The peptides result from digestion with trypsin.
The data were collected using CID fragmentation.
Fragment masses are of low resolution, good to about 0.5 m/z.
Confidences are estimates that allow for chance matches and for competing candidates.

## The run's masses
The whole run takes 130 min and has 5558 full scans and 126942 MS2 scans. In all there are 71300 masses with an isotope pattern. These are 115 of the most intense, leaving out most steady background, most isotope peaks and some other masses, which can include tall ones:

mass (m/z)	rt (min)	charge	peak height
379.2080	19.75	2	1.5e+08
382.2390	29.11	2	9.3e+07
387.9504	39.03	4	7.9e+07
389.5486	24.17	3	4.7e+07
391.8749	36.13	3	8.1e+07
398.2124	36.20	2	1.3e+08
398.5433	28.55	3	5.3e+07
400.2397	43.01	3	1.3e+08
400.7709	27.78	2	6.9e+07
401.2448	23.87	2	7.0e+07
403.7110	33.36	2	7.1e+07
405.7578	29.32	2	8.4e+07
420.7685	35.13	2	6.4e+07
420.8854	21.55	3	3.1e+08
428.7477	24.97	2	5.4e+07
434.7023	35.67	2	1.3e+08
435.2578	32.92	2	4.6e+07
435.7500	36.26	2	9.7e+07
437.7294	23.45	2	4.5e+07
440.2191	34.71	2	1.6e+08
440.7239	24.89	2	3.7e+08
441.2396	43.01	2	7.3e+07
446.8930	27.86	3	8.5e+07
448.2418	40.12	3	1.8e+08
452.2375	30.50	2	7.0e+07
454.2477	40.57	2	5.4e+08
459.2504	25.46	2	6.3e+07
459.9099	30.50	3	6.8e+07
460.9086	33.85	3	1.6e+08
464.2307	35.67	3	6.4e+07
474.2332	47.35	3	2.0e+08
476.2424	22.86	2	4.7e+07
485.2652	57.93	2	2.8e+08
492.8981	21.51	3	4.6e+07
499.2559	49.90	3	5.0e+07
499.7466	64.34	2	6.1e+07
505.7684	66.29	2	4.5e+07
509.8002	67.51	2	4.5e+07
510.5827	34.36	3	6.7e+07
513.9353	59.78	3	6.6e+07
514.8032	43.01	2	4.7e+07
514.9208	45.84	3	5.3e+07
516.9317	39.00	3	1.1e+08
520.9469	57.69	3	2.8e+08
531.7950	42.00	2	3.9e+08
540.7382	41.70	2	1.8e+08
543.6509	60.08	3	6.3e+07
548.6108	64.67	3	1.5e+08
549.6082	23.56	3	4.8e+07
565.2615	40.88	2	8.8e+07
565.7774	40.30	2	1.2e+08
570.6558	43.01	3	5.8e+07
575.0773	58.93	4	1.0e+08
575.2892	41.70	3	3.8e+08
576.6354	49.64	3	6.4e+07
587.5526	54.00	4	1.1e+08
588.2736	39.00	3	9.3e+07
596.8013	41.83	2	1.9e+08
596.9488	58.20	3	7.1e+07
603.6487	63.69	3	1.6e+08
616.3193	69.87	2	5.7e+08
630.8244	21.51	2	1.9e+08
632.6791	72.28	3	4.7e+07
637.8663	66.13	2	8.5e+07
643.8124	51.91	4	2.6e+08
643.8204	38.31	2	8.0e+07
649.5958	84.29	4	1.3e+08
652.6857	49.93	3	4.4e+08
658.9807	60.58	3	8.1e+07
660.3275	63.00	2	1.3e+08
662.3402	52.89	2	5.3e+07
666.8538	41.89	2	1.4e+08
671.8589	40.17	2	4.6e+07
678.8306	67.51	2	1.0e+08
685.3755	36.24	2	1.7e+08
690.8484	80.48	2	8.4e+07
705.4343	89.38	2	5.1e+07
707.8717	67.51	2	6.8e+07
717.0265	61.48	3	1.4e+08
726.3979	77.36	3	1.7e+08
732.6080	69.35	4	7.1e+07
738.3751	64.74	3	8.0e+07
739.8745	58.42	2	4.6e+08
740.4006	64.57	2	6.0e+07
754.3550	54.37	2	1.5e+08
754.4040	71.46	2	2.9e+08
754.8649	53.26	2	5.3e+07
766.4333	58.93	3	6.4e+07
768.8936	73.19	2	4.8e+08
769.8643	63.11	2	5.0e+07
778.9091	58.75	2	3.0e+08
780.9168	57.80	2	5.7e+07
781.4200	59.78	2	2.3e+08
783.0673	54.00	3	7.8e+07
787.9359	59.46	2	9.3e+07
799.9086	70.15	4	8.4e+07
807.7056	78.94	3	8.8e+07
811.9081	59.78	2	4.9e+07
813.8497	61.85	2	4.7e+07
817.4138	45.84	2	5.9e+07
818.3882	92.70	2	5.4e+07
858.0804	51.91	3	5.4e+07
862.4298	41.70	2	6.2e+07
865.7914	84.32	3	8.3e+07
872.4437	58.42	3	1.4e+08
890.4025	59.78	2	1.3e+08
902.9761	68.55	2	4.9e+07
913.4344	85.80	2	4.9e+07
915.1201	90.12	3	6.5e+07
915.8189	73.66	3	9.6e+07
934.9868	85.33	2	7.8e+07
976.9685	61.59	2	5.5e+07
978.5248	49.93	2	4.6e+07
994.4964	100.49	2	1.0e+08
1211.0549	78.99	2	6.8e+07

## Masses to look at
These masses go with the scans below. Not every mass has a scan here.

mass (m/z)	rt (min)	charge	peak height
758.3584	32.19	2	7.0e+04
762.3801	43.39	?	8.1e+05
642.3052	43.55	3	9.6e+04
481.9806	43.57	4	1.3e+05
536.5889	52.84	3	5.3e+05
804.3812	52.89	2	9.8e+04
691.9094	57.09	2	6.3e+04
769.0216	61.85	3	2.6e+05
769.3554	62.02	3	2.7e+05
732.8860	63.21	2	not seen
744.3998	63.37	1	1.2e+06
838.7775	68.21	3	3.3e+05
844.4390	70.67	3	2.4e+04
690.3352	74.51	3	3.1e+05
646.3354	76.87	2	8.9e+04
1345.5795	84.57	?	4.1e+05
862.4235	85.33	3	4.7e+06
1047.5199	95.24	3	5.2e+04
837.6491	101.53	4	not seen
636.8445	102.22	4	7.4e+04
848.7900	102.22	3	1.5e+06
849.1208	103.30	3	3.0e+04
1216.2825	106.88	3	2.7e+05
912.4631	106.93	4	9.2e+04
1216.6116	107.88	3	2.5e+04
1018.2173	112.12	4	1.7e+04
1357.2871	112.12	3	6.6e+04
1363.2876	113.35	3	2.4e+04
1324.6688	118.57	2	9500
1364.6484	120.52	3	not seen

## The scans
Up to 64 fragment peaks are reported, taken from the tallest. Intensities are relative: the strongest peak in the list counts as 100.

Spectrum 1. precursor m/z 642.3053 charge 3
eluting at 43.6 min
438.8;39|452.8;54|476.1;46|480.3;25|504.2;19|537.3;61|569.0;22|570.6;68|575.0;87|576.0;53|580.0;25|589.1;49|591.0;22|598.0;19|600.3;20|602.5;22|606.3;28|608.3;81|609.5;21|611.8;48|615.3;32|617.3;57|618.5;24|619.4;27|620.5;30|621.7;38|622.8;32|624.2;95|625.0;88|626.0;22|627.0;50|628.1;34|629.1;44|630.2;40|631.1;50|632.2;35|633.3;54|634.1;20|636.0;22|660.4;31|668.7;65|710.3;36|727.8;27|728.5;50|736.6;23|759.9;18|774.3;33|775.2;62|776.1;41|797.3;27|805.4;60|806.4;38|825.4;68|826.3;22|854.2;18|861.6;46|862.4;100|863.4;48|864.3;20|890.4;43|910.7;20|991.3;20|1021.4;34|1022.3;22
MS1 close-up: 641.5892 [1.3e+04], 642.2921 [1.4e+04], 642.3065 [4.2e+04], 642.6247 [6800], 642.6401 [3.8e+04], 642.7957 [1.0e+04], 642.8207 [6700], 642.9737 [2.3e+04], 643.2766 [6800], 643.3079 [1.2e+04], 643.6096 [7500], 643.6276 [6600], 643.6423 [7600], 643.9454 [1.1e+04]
Peptide matches:
1. AMLHQEGHMDDALSLTR - confident, 99%
Annotation: [(608.3, "y11++"), (825.4, "b15++"), (668.7, "b12++"), (775.2, "y7"), (805.4, "y14++"), (633.3, "b11++"), (452.8, "b8++"), (589.1, "y5"), (476.1, "y4"), (861.6, "y15++"), (890.4, "y8"), (710.3, "b6"), (1021.4, "y9"), (727.8, "y13-H2O++"), (580.0, "y10++"), (736.6, "y13++"), (1022.3, "y9 13C")]

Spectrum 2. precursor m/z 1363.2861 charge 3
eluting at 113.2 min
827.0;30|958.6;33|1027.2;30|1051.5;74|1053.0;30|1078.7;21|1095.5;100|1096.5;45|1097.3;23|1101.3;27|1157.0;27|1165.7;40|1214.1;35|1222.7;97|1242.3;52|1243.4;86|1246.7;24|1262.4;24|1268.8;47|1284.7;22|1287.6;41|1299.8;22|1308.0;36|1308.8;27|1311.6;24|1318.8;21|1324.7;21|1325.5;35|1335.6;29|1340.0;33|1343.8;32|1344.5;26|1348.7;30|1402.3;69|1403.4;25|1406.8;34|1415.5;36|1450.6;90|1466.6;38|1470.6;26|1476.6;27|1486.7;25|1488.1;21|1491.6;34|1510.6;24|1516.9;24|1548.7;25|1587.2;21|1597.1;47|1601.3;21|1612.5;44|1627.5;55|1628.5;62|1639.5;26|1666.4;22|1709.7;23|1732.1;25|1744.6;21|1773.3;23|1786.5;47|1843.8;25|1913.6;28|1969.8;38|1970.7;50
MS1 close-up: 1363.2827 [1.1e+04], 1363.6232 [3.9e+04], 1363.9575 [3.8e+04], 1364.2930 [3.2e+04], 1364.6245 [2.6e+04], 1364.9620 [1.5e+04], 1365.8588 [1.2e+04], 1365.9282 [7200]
Peptide matches:
1. SLGQNPTEAELQDM[Oxidation]INEVDADGN[Deamidated]GTIDFPEFLTMMAR as its M+1 isotope - likely, 80%
Annotation: [(1095.5, "y9"), (1222.7, "y22++"), (1051.5, "y19++"), (1628.5, "y14"), (1242.3, "y10"), (1096.5, "y9 13C"), (1165.7, "y21++"), (1027.2, "b10"), (827.0, "b8"), (1101.3, "y20++"), (1470.6, "y12")]

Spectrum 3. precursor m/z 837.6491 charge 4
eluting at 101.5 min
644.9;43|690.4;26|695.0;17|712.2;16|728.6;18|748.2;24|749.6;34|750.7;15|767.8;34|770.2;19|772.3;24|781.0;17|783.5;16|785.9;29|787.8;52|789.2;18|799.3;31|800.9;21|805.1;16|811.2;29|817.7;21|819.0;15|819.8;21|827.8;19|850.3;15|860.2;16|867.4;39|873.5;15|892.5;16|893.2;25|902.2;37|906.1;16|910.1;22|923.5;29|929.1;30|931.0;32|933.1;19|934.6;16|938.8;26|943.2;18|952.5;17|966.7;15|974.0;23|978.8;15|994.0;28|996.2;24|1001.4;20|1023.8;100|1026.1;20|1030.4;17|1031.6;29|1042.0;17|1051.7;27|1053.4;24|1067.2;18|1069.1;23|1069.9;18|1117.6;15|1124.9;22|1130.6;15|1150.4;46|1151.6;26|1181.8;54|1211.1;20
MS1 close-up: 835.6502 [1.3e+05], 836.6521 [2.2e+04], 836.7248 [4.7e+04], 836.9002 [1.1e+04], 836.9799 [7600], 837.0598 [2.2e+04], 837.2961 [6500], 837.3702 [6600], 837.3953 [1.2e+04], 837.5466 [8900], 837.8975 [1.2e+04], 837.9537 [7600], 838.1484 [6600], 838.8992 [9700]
Peptide matches:
1. FMPIMQWLYFDALEC[Carbamidomethyl]LPEDKEALTEEK as its M+1 isotope - possible, 55%
Annotation: [(1023.8, "y25+++"), (1150.4, "y19++"), (644.9, "y11++"), (867.4, "y21+++"), (690.4, "y6"), (748.2, "b6"), (1069.1, "y18++")]

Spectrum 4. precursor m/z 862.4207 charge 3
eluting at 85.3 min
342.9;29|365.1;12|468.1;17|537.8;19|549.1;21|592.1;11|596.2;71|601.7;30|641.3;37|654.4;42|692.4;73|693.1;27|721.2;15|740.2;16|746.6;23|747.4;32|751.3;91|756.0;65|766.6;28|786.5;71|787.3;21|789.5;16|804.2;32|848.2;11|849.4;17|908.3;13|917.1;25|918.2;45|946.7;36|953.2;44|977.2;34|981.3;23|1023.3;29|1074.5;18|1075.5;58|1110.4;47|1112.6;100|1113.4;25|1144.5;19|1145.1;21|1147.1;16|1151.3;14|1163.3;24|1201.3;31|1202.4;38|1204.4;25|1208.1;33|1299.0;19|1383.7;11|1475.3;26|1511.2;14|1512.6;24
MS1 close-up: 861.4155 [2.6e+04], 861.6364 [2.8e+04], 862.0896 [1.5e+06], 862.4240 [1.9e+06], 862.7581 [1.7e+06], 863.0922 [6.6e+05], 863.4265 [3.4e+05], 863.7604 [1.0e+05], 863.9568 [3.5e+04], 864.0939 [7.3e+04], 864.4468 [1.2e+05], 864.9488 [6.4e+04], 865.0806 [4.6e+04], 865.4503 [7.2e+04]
Peptide matches:
1. QKPDGVFQ[Deamidated]EDGPVIHQEMIGGFR - unlikely, 35%
2. Q[Deamidated]KPDGVFQEDGPVIHQEMIGGFR - unlikely, 15%
Too few site-determining ions to place the modification firmly.
Annotation (best match): [(692.4, "y12++"), (1075.5, "b19++"), (953.2, "b17++"), (654.4, "y17+++"), (1202.4, "b11"), (641.3, "b12-H2O++"), (747.4, "b14-H2O++"), (601.7, "b11++"), (981.3, "y17++"), (549.1, "y5"), (537.8, "y9++"), (1074.5, "y9"), (721.2, "y13++"), (1383.7, "y12")]

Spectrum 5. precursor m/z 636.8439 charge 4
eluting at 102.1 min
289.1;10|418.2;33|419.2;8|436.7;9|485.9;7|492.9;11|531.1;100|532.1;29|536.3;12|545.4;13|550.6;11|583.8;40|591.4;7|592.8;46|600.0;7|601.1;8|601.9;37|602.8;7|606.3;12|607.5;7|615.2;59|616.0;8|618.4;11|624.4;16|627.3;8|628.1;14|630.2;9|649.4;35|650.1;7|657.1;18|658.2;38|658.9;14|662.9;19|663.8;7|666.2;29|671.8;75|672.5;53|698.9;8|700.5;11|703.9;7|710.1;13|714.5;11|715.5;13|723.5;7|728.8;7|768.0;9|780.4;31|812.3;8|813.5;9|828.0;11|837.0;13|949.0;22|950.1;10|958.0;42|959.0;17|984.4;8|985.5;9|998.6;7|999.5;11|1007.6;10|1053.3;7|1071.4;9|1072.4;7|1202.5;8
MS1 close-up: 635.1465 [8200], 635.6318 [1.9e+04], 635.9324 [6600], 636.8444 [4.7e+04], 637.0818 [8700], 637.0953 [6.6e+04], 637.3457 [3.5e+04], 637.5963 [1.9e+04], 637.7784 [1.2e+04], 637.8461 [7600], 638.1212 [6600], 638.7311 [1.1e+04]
Peptide matches:
1. ELFLKEEISLLEDLNQVIENR - confident, 99%
Annotation: [(531.1, "y4"), (671.8, "y11++"), (615.2, "y10++"), (592.8, "b10-H2O++"), (658.2, "b11++"), (601.9, "b10++"), (649.4, "b11-H2O++"), (418.2, "y3"), (780.4, "b13++"), (532.1, "y4 13C"), (545.4, "b9++"), (837.0, "b14++"), (606.3, "y10-H2O++"), (289.1, "y2"), (1007.6, "b17++"), (630.2, "y5"), (985.5, "y8"), (1202.5, "b10"), (419.2, "y3 13C"), (998.6, "b17-H2O++"), (728.8, "y12++")]

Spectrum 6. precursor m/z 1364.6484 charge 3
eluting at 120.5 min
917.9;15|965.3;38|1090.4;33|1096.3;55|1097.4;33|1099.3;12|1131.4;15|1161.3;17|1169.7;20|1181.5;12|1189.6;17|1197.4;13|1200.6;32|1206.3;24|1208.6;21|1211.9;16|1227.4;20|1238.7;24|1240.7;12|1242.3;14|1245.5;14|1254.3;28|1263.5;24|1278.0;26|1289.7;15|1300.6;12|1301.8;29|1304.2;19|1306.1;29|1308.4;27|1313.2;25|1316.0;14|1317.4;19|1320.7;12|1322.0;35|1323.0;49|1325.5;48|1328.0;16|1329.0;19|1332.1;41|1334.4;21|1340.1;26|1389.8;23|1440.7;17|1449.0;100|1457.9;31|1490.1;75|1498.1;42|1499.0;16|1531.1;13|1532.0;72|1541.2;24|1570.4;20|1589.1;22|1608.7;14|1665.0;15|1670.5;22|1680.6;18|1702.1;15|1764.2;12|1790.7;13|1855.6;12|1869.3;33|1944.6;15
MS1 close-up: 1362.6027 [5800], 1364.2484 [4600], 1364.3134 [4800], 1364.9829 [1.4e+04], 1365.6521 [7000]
Peptide matches:
1. HENVIGLLDVFTPDESLDDFTDFYLVMPFMGTDLGK as its M+1 isotope - likely, 65%
Annotation: [(1449.0, "b25++"), (1096.3, "y10"), (1498.1, "b26++"), (965.3, "y9"), (1090.4, "b10"), (1097.4, "y10 13C"), (1308.4, "y12"), (1206.3, "y21++"), (1329.0, "y23++"), (1944.6, "b34++"), (1665.0, "y29++"), (917.9, "y16++")]

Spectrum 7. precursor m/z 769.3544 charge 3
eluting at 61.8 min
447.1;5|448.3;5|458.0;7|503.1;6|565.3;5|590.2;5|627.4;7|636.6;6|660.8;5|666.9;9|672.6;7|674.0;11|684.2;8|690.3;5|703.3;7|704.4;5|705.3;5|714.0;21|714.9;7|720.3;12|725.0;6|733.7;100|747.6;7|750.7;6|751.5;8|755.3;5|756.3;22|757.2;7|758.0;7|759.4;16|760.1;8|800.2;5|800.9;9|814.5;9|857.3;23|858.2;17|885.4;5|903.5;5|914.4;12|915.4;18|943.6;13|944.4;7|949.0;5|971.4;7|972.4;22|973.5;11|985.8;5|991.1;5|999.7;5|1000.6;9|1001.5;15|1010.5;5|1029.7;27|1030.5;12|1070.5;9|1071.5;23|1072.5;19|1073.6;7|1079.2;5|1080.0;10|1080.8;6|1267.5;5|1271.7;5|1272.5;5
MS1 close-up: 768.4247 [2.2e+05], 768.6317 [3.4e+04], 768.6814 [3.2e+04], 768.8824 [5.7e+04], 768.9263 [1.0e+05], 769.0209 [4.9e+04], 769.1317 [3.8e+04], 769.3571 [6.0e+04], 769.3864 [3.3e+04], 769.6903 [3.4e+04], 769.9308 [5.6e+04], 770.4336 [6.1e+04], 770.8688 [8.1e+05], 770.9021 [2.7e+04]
Peptide matches:
1. C[Carbamidomethyl]SGNGGGDVHQ[Deamidated]GFQSLLTEVNK as its M+1 isotope - possible, 45%
2. C[Carbamidomethyl]SGN[Deamidated]GGGDVHQGFQSLLTEVNK as its M+1 isotope - possible, 40%
Annotation (best match): [(1029.7, "y20++"), (1071.5, "b21-NH3++ or b21-H2O++"), (915.4, "y17++"), (674.0, "y12-H2O++"), (1080.0, "b21++"), (1070.5, "b11"), (800.9, "y14++"), (751.5, "y13++"), (703.3, "y6"), (705.3, "b8"), (903.5, "y8")]

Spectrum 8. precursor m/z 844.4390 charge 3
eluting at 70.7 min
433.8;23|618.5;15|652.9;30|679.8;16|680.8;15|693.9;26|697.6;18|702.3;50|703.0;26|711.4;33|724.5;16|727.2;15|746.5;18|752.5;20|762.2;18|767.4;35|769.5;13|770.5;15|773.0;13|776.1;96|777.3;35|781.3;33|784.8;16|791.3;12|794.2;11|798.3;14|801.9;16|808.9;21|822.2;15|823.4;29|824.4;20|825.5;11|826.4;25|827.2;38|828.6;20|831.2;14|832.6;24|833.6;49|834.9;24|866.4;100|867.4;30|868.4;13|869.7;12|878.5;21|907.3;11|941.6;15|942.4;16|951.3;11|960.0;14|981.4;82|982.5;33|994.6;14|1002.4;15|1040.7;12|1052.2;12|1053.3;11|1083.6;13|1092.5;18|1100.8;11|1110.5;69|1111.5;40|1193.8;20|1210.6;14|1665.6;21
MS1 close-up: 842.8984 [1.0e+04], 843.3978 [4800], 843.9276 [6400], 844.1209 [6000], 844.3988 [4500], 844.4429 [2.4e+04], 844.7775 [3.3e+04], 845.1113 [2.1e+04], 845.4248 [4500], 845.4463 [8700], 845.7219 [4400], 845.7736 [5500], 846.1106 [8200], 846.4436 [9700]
Peptide matches:
1. KDALANYPNFTSVEDPPEIVLAK - confident, 99%
Annotation: [(866.4, "y8"), (776.1, "b14++ or b7"), (981.4, "y9"), (1110.5, "y10"), (702.3, "b13-H2O++"), (833.6, "b15++"), (1111.5, "y10 13C"), (711.4, "b13++"), (982.5, "y9 13C"), (867.4, "y8 13C"), (652.9, "b12-H2O++"), (433.8, "y8++"), (878.5, "y16++"), (1665.6, "b15"), (618.5, "b11++"), (960.0, "y17++"), (773.0, "y14++"), (769.5, "y7")]

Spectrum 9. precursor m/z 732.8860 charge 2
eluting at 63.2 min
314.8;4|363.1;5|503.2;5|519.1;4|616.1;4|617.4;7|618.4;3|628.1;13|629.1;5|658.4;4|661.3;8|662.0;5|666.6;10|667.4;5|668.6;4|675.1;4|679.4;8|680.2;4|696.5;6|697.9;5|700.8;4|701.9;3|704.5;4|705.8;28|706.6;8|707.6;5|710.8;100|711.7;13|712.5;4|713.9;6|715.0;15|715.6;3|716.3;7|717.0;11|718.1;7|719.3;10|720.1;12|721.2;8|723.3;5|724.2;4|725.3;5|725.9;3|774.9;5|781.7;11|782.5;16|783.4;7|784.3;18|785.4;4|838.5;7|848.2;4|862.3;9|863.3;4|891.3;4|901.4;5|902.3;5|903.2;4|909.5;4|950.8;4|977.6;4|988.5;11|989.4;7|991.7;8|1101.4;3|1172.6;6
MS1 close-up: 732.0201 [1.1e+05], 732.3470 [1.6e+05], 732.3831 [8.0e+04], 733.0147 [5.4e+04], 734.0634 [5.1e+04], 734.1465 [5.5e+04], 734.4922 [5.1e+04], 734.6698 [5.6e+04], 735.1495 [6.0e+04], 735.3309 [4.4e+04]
Peptide matches: not identified

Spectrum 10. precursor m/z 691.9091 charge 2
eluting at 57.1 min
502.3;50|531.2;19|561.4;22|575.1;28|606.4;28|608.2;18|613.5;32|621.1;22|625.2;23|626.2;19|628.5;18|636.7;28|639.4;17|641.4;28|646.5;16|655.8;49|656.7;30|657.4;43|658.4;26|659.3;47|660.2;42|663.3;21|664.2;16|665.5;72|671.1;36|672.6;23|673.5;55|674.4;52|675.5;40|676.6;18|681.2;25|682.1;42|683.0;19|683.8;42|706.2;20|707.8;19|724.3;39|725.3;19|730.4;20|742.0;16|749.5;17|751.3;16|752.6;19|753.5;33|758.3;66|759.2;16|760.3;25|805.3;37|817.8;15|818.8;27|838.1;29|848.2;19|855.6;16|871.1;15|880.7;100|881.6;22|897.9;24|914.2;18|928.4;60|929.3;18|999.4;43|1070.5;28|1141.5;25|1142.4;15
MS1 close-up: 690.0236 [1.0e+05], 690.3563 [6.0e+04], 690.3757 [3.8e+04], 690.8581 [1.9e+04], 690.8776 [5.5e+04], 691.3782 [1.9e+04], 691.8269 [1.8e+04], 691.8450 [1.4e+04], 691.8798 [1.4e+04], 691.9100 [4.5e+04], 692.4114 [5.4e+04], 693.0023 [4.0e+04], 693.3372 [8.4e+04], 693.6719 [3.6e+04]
Peptide matches:
1. LQAAAGIVQTALAR - confident, 99%
Annotation: [(758.3, "y7"), (928.4, "y9"), (659.3, "y6"), (999.4, "y10"), (724.3, "b8"), (1070.5, "y11"), (1141.5, "y12"), (625.2, "b7"), (706.2, "b8-H2O"), (531.2, "y5"), (725.3, "b8 13C"), (608.2, "b7-NH3"), (929.3, "y9 13C"), (759.2, "y7 13C"), (1142.4, "y12 13C")]

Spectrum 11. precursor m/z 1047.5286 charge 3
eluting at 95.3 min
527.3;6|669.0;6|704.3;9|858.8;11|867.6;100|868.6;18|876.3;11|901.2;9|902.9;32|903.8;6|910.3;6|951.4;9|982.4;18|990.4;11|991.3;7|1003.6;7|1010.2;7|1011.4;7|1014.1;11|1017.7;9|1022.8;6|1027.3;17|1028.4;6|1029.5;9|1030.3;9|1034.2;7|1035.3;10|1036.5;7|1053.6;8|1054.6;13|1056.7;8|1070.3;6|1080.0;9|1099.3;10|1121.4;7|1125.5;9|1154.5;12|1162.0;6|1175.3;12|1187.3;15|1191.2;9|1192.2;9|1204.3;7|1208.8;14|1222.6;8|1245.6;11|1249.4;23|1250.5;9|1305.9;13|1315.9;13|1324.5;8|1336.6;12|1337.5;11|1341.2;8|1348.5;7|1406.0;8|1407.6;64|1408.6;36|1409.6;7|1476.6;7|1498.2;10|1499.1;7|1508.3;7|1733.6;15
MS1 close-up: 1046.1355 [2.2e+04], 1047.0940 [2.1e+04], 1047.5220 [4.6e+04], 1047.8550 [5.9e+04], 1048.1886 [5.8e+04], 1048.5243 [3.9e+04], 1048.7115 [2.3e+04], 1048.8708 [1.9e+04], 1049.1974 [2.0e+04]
Peptide matches:
1. SLLVVHFWAPWAPQC[Carbamidomethyl]VQMNDVMAELAK - probable, 90%
Annotation: [(867.6, "y15++"), (1407.6, "b12"), (1408.6, "b12 13C"), (902.9, "y16++"), (1249.4, "y11"), (982.4, "b8"), (1733.6, "y15"), (1305.9, "y22-H2O++ or b22++"), (1336.6, "b11"), (1337.5, "b11 13C"), (990.4, "y9"), (876.3, "y8"), (1498.2, "b26++"), (1250.5, "y11 13C"), (1080.0, "y19++"), (704.3, "b12++"), (1341.2, "b23++"), (1406.0, "b24++"), (1053.6, "b9"), (1348.5, "y12"), (1121.4, "y10"), (991.3, "y9 13C"), (527.3, "b9++"), (910.3, "y23+++")]

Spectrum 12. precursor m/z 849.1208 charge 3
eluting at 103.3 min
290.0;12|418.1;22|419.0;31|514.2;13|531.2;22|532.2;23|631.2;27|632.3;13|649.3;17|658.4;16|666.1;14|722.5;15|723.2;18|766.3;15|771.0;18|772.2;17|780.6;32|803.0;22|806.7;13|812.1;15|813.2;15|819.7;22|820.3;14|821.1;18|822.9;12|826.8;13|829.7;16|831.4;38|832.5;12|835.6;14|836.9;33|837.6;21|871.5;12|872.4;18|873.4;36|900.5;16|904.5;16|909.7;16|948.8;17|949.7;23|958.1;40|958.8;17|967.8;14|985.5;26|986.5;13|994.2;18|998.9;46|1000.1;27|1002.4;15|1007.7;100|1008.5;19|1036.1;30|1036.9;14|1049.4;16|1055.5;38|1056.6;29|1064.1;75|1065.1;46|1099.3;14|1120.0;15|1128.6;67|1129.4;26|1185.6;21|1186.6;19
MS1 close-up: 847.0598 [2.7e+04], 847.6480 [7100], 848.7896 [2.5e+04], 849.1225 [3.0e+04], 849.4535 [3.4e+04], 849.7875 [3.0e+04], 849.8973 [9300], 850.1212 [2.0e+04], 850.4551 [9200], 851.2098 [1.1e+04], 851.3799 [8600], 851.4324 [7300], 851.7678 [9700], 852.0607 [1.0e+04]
Against scan 5, the neutral mass is about 0.99 Da heavier. The peaks in common include scan 5's b11++, b13++, b14++ and b17++.
Peptide matches:
1. ELFLKEEISLLEDLNQVIEN[Deamidated]R - likely, 70%
2. ELFLKEEISLLEDLNQVIENR[Deamidated] - unlikely, 15%
Too few site-determining ions to place the modification firmly.
Annotation (best match): [(1007.7, "b17++"), (1064.1, "b18++"), (1128.6, "b19++"), (958.1, "y16++ or b16++"), (873.4, "y7"), (836.9, "b14++"), (780.6, "b13++"), (419.0, "y3"), (631.2, "y5 or b5"), (532.2, "y4"), (872.4, "b7-NH3"), (723.2, "b12++"), (948.8, "b16-H2O++ or y16-H2O++"), (649.3, "b11-H2O++"), (658.4, "b11++"), (1002.4, "b8"), (514.2, "y4-H2O"), (290.0, "y2")]

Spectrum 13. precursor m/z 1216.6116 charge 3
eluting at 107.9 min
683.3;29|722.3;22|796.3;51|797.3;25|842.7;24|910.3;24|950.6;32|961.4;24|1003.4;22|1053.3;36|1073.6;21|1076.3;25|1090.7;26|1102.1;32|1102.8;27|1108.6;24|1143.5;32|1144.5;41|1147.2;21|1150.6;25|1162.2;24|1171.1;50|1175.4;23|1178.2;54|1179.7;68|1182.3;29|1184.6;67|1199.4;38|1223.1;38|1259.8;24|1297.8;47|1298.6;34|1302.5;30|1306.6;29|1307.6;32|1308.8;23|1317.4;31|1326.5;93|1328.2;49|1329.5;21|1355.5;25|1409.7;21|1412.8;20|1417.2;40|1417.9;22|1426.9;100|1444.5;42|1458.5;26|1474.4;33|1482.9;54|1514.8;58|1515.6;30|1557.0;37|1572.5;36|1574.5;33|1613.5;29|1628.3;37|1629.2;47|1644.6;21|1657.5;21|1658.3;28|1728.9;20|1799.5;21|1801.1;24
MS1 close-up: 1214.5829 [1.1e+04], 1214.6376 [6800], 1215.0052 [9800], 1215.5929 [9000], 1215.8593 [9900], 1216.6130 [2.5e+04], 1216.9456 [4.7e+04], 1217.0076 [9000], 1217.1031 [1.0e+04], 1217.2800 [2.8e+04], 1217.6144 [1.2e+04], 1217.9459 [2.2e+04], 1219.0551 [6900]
Peptide matches:
1. KPPTFGDASVIALELLNSGYEFDEGSIIFNQFK as its M+1 isotope - unlikely, 35%
2. KPPTFGDASVIALELLN[Deamidated]SGYEFDEGSIIFNQFK - unlikely, 30%
Either deamidation, or the instrument picked a heavier isotope.
Annotation (best match): [(1326.5, "b25++"), (1184.6, "b12"), (1482.9, "b28++"), (796.3, "y6"), (1444.5, "y12"), (1417.2, "y25++"), (1053.3, "y9"), (1102.1, "b21++"), (1613.5, "b30++"), (683.3, "y5"), (797.3, "y6 13C"), (1175.4, "y20++ or b22++"), (1409.7, "b14-NH3")]

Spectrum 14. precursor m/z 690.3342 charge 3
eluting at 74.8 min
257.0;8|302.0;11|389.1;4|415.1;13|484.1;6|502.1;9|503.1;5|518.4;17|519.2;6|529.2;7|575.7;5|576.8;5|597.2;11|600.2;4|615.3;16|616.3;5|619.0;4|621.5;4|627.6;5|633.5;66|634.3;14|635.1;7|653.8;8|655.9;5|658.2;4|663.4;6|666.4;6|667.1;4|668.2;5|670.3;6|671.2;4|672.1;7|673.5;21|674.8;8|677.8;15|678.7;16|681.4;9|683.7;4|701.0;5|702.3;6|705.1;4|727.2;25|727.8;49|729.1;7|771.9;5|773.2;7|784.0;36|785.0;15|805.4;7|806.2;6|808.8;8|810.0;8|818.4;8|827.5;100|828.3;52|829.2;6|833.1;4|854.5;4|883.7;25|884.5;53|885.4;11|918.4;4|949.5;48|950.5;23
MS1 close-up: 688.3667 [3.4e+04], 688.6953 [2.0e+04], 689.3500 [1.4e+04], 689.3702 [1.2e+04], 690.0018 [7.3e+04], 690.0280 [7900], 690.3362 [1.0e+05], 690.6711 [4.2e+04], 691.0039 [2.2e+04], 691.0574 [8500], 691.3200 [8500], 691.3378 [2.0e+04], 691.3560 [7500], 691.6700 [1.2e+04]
Peptide matches:
1. GLMISLSTDDPMQFHFTK as its M+1 isotope - probable, 90%
Annotation: [(827.5, "y14++"), (633.5, "y10++ or y16+++"), (949.5, "y16++"), (784.0, "y13++"), (727.2, "y12++"), (883.7, "y15++"), (518.4, "y8++"), (615.3, "b6"), (415.1, "b4"), (597.2, "b6-H2O"), (302.0, "b3"), (502.1, "b5"), (818.4, "y14-H2O++"), (484.1, "b5-H2O"), (702.3, "b7"), (575.7, "y9++"), (616.3, "b6 13C"), (683.7, "y11++"), (918.4, "b9")]

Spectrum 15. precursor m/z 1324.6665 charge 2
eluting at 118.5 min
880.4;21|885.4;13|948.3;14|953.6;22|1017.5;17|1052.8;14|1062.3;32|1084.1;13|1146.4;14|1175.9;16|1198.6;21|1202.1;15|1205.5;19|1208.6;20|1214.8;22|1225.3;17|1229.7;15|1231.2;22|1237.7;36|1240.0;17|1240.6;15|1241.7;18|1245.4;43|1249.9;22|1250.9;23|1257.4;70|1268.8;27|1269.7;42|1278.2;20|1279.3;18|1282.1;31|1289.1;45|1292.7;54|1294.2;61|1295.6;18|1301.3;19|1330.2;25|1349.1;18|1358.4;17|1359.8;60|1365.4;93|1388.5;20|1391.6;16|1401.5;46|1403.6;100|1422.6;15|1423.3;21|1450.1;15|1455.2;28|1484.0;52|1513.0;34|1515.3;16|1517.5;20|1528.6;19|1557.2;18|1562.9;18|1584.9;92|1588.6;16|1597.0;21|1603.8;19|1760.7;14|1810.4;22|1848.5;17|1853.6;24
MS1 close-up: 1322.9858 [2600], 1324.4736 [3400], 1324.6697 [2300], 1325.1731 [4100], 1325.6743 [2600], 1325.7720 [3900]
Peptide matches:
1. DNDFLGLSADELIAIISSDGLNVEK - possible, 60%
Annotation: [(1403.6, "b13"), (1245.4, "y12"), (948.3, "y9")]

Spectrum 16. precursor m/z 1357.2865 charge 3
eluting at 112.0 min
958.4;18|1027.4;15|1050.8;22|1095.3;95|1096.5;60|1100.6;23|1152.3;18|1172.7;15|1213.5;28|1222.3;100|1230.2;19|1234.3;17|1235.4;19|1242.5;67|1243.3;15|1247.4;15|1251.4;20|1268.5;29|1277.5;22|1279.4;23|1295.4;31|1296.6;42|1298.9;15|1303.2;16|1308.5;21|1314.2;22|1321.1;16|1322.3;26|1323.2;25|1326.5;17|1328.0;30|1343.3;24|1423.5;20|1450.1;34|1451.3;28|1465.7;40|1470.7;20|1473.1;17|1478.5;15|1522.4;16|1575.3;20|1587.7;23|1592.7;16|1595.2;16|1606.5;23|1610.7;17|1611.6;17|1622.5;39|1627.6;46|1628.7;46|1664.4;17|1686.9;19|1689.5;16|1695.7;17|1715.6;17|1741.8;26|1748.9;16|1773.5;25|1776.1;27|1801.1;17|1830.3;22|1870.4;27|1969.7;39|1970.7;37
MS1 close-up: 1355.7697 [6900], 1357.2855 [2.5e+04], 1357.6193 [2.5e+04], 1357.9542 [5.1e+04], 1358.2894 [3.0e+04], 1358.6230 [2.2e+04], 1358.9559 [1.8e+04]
Peptide matches:
1. SLGQNPTEAELQDMINEVDADGNGTIDFPEFLTMMAR - probable, 90%
Annotation: [(1222.3, "y22++"), (1095.3, "y9"), (1242.5, "y10"), (1096.5, "y9 13C"), (1627.6, "b15"), (1628.7, "y14"), (1465.7, "y26++"), (1969.7, "b18"), (1622.5, "y29++"), (1970.7, "b18 13C"), (1268.5, "b12"), (1741.8, "b16"), (1100.6, "y20++"), (1050.8, "y19++"), (1470.7, "y12"), (1251.4, "b12-NH3"), (1686.9, "y30++"), (1522.4, "y27++"), (1243.3, "y10 13C"), (1027.4, "b10")]

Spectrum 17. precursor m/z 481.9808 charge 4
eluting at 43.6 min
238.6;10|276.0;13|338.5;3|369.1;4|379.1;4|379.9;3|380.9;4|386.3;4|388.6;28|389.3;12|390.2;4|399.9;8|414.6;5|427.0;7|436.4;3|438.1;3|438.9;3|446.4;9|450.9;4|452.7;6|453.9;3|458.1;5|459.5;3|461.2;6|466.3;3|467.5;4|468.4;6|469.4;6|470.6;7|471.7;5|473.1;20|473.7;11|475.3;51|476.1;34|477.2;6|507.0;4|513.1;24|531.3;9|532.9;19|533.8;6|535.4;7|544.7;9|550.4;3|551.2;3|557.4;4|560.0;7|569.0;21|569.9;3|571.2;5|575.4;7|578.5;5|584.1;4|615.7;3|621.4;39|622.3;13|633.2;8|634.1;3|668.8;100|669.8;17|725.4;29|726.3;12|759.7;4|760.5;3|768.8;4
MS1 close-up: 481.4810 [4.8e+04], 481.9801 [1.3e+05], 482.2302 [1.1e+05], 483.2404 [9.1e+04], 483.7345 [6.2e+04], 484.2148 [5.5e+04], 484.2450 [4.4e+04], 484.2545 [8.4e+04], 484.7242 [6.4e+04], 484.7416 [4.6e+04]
Peptide matches:
1. AMLHQEGHMDDALSLTR - confident, 99%
Annotation: [(668.8, "b12++"), (725.4, "b13++"), (513.1, "b14+++"), (276.0, "y2"), (389.3, "y3"), (238.6, "y4++"), (390.2, "y3 13C")]

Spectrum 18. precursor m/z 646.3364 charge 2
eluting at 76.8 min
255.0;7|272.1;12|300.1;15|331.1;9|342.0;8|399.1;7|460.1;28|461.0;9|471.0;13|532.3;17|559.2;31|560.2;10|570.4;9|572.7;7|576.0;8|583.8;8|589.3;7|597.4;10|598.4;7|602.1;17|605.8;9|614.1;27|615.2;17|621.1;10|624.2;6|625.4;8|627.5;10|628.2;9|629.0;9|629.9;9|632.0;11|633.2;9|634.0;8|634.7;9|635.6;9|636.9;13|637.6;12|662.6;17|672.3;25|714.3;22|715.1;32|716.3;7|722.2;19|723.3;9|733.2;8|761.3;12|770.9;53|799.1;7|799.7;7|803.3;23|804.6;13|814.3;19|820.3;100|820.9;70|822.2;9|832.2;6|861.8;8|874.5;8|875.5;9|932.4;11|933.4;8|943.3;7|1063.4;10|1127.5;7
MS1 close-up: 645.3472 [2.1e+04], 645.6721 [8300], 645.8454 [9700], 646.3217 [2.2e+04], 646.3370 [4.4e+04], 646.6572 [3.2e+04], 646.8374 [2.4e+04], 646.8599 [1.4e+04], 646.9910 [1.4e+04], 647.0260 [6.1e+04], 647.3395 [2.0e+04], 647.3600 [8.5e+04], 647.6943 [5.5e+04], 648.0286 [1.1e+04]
Peptide matches:
1. EVMQ[Deamidated]MLVELAK - confident, 98%
Annotation: [(715.1, "b6-H2O"), (559.2, "y5"), (460.1, "y4"), (672.3, "y6"), (803.3, "y7"), (814.3, "b7-H2O"), (532.3, "y9++"), (602.1, "b5-H2O"), (471.0, "b4-H2O"), (932.4, "y8"), (1063.4, "y9"), (560.2, "y5 13C"), (331.1, "y3"), (342.0, "b3-H2O"), (733.2, "b6"), (1127.5, "b10-H2O"), (572.7, "y10-H2O++"), (943.3, "b8-H2O"), (832.2, "b7")]

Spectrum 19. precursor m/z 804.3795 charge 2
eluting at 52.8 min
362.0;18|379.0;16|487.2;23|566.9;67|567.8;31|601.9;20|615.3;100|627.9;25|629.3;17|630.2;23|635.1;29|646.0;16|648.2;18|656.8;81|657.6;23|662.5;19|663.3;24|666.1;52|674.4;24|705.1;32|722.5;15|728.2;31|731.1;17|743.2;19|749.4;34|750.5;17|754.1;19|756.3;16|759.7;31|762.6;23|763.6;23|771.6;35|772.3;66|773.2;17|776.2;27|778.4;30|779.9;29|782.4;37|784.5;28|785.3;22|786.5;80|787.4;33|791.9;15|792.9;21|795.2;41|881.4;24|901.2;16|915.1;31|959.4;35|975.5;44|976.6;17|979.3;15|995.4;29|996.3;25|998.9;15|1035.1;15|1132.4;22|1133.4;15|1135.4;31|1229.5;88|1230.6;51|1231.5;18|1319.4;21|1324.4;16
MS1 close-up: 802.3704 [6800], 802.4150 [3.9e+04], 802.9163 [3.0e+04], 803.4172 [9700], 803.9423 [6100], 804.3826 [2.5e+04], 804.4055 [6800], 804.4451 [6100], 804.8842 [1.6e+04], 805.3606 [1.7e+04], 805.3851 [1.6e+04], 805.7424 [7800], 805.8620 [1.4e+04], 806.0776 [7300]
Peptide matches:
1. YNTPHDMFDVVAAK - confident, 99%
Annotation: [(615.3, "y11++"), (1229.5, "y11"), (566.9, "y10++"), (666.1, "y12++"), (1230.6, "y11 13C"), (795.2, "precursor-H2O++"), (749.4, "y7"), (728.2, "b6"), (995.4, "y9"), (487.2, "y5"), (1132.4, "y10"), (1319.4, "b11"), (362.0, "b3-NH3"), (750.5, "y7 13C"), (379.0, "b3"), (1133.4, "y10 13C")]

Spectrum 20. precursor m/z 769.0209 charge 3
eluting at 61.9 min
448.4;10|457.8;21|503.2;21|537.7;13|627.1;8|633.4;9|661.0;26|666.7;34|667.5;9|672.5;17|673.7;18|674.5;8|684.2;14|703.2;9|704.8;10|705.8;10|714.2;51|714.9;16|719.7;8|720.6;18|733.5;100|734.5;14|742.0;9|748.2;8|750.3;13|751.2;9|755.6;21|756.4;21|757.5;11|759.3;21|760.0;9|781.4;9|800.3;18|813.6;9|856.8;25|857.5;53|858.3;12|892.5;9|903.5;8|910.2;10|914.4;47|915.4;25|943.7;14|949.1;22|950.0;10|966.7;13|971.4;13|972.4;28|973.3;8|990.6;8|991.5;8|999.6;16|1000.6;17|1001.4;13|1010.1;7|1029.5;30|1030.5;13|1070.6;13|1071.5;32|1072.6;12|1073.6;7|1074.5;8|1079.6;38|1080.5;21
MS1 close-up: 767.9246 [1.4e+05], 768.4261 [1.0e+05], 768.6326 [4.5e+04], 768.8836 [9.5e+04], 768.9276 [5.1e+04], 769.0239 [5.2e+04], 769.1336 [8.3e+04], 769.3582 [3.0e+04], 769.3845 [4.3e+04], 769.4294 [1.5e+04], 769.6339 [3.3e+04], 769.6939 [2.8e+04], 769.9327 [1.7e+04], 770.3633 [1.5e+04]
Peptide matches:
1. C[Carbamidomethyl]SGN[Deamidated]GGGDVHQGFQSLLTEVNK - possible, 45%
2. C[Carbamidomethyl]SGNGGGDVHQ[Deamidated]GFQSLLTEVNK - unlikely, 25%
3. C[Carbamidomethyl]SGNGGGDVHQGFQ[Deamidated]SLLTEVNK - unlikely, 20%
Too few site-determining ions to place the modification firmly.
Annotation (best match): [(1029.5, "y20++"), (943.7, "y18++"), (703.2, "y6"), (903.5, "y8")]

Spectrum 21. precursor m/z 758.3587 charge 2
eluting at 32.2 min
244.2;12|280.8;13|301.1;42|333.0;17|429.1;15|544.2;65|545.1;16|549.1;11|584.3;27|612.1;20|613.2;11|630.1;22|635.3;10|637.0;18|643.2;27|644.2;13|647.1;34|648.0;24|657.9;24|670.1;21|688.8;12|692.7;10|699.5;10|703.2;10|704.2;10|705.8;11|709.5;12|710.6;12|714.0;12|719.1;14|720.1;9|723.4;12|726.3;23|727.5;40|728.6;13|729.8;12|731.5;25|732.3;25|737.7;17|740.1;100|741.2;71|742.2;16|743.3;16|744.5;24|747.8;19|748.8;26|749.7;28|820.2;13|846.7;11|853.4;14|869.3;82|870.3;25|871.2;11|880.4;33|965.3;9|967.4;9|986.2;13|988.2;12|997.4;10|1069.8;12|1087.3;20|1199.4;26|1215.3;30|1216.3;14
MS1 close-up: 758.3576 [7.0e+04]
Peptide matches:
1. MADSGGQPQ[Deamidated]LTQPGK - probable, 90%
2. MADSGGQPQLTQ[Deamidated]PGK - unlikely, 5%
Too few site-determining ions to place the modification firmly.
Annotation (best match): [(869.3, "y8"), (301.1, "y3"), (647.1, "b7"), (1215.3, "b12"), (643.2, "y6"), (870.3, "y8 13C"), (630.1, "b7-NH3"), (1087.3, "b11"), (429.1, "y4"), (1216.3, "b12 13C"), (986.2, "b10"), (644.2, "y6 13C"), (692.7, "y14++"), (997.4, "y9")]

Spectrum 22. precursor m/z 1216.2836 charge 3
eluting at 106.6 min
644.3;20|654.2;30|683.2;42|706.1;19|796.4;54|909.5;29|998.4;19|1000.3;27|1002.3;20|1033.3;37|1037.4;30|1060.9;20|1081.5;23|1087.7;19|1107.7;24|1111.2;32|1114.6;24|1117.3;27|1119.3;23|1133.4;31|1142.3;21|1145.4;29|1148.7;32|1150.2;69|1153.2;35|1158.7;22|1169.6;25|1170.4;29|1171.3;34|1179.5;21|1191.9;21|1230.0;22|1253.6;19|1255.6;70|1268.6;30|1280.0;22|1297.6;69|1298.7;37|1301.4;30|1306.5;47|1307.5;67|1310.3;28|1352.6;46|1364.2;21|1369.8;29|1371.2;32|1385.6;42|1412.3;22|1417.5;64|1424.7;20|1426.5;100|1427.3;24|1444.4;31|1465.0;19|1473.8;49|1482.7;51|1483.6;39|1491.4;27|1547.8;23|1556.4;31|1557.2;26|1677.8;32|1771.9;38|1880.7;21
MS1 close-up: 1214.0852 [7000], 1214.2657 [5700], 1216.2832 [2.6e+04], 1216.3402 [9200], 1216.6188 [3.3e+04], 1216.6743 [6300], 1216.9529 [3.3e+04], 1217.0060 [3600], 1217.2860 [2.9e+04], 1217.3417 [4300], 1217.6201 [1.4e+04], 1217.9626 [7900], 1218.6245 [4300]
Peptide matches:
1. KPPTFGDASVIALELLNSGYEFDEGSIIFNQFK - probable, 90%
Annotation: [(1426.5, "b27++ or b14"), (796.4, "y6"), (1482.7, "b28++"), (1473.8, "b28-H2O++"), (683.2, "y5"), (1111.2, "y19++"), (1677.8, "b31++"), (1556.4, "b29++"), (1037.4, "b20++"), (909.5, "y7"), (1369.8, "b26++"), (1000.3, "b10"), (1880.7, "y16"), (998.4, "y17++")]

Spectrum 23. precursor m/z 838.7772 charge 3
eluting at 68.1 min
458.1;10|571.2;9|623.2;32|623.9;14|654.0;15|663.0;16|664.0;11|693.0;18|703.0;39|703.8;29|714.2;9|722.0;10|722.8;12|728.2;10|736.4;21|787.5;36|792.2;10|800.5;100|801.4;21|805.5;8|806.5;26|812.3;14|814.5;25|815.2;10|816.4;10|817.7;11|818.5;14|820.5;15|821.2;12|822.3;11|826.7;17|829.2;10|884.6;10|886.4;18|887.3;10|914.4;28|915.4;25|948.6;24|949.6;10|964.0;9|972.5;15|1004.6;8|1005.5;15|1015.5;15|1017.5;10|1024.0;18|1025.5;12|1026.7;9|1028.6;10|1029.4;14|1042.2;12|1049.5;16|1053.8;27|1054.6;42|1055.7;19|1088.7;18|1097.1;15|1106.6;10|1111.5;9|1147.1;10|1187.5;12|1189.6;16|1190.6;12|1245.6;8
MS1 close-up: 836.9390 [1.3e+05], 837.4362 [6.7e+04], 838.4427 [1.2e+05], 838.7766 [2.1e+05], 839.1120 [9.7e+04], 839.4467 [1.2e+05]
Peptide matches:
1. DRADLPTLGFTHFQPAQLTTVGK as its M+1 isotope - probable, 90%
Annotation: [(800.5, "b14++ or y22+++"), (787.5, "y14++"), (914.4, "y9"), (948.6, "b17++"), (736.4, "b13++"), (663.0, "b12++"), (1189.6, "y11"), (1190.6, "y11 13C"), (1187.5, "b11"), (1025.5, "y10-NH3"), (817.7, "y8"), (1028.6, "y19++"), (458.1, "b4 or y9++"), (884.6, "b16++"), (1026.7, "y10-NH3 13C"), (571.2, "b5")]

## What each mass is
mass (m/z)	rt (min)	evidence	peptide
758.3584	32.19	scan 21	MADSGGQPQ[Deamidated]LTQPGK (site uncertain)
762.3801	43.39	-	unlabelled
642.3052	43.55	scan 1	AMLHQEGHMDDALSLTR
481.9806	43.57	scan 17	AMLHQEGHMDDALSLTR
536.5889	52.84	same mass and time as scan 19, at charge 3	YNTPHDMFDVVAAK
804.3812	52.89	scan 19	YNTPHDMFDVVAAK
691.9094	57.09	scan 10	LQAAAGIVQTALAR
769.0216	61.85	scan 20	C[Carbamidomethyl]SGN[Deamidated]GGGDVHQGFQSLLTEVNK (site uncertain)
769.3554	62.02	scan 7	C[Carbamidomethyl]SGNGGGDVHQ[Deamidated]GFQSLLTEVNK as its M+1 isotope (uncertain)
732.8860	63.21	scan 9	unlabelled
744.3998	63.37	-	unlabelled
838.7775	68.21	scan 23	DRADLPTLGFTHFQPAQLTTVGK as its M+1 isotope
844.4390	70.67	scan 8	KDALANYPNFTSVEDPPEIVLAK
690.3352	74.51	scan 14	GLMISLSTDDPMQFHFTK as its M+1 isotope
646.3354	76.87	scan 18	EVMQ[Deamidated]MLVELAK
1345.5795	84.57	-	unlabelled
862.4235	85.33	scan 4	QKPDGVFQ[Deamidated]EDGPVIHQEMIGGFR (only a guess)
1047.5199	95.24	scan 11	SLLVVHFWAPWAPQC[Carbamidomethyl]VQMNDVMAELAK
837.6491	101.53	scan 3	FMPIMQWLYFDALEC[Carbamidomethyl]LPEDKEALTEEK as its M+1 isotope (uncertain)
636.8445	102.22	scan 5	ELFLKEEISLLEDLNQVIENR
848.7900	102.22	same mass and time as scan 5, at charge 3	ELFLKEEISLLEDLNQVIENR
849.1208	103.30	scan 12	ELFLKEEISLLEDLNQVIEN[Deamidated]R (site uncertain)
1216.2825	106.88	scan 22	KPPTFGDASVIALELLNSGYEFDEGSIIFNQFK
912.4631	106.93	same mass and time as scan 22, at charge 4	KPPTFGDASVIALELLNSGYEFDEGSIIFNQFK
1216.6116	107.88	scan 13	KPPTFGDASVIALELLNSGYEFDEGSIIFNQFK as its M+1 isotope (only a guess)
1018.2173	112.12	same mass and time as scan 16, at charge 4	SLGQNPTEAELQDMINEVDADGNGTIDFPEFLTMMAR
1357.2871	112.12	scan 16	SLGQNPTEAELQDMINEVDADGNGTIDFPEFLTMMAR
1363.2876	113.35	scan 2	SLGQNPTEAELQDM[Oxidation]INEVDADGN[Deamidated]GTIDFPEFLTMMAR as its M+1 isotope (uncertain)
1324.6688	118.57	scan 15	DNDFLGLSADELIAIISSDGLNVEK (uncertain)
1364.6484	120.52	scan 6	HENVIGLLDVFTPDESLDDFTDFYLVMPFMGTDLGK as its M+1 isotope (uncertain)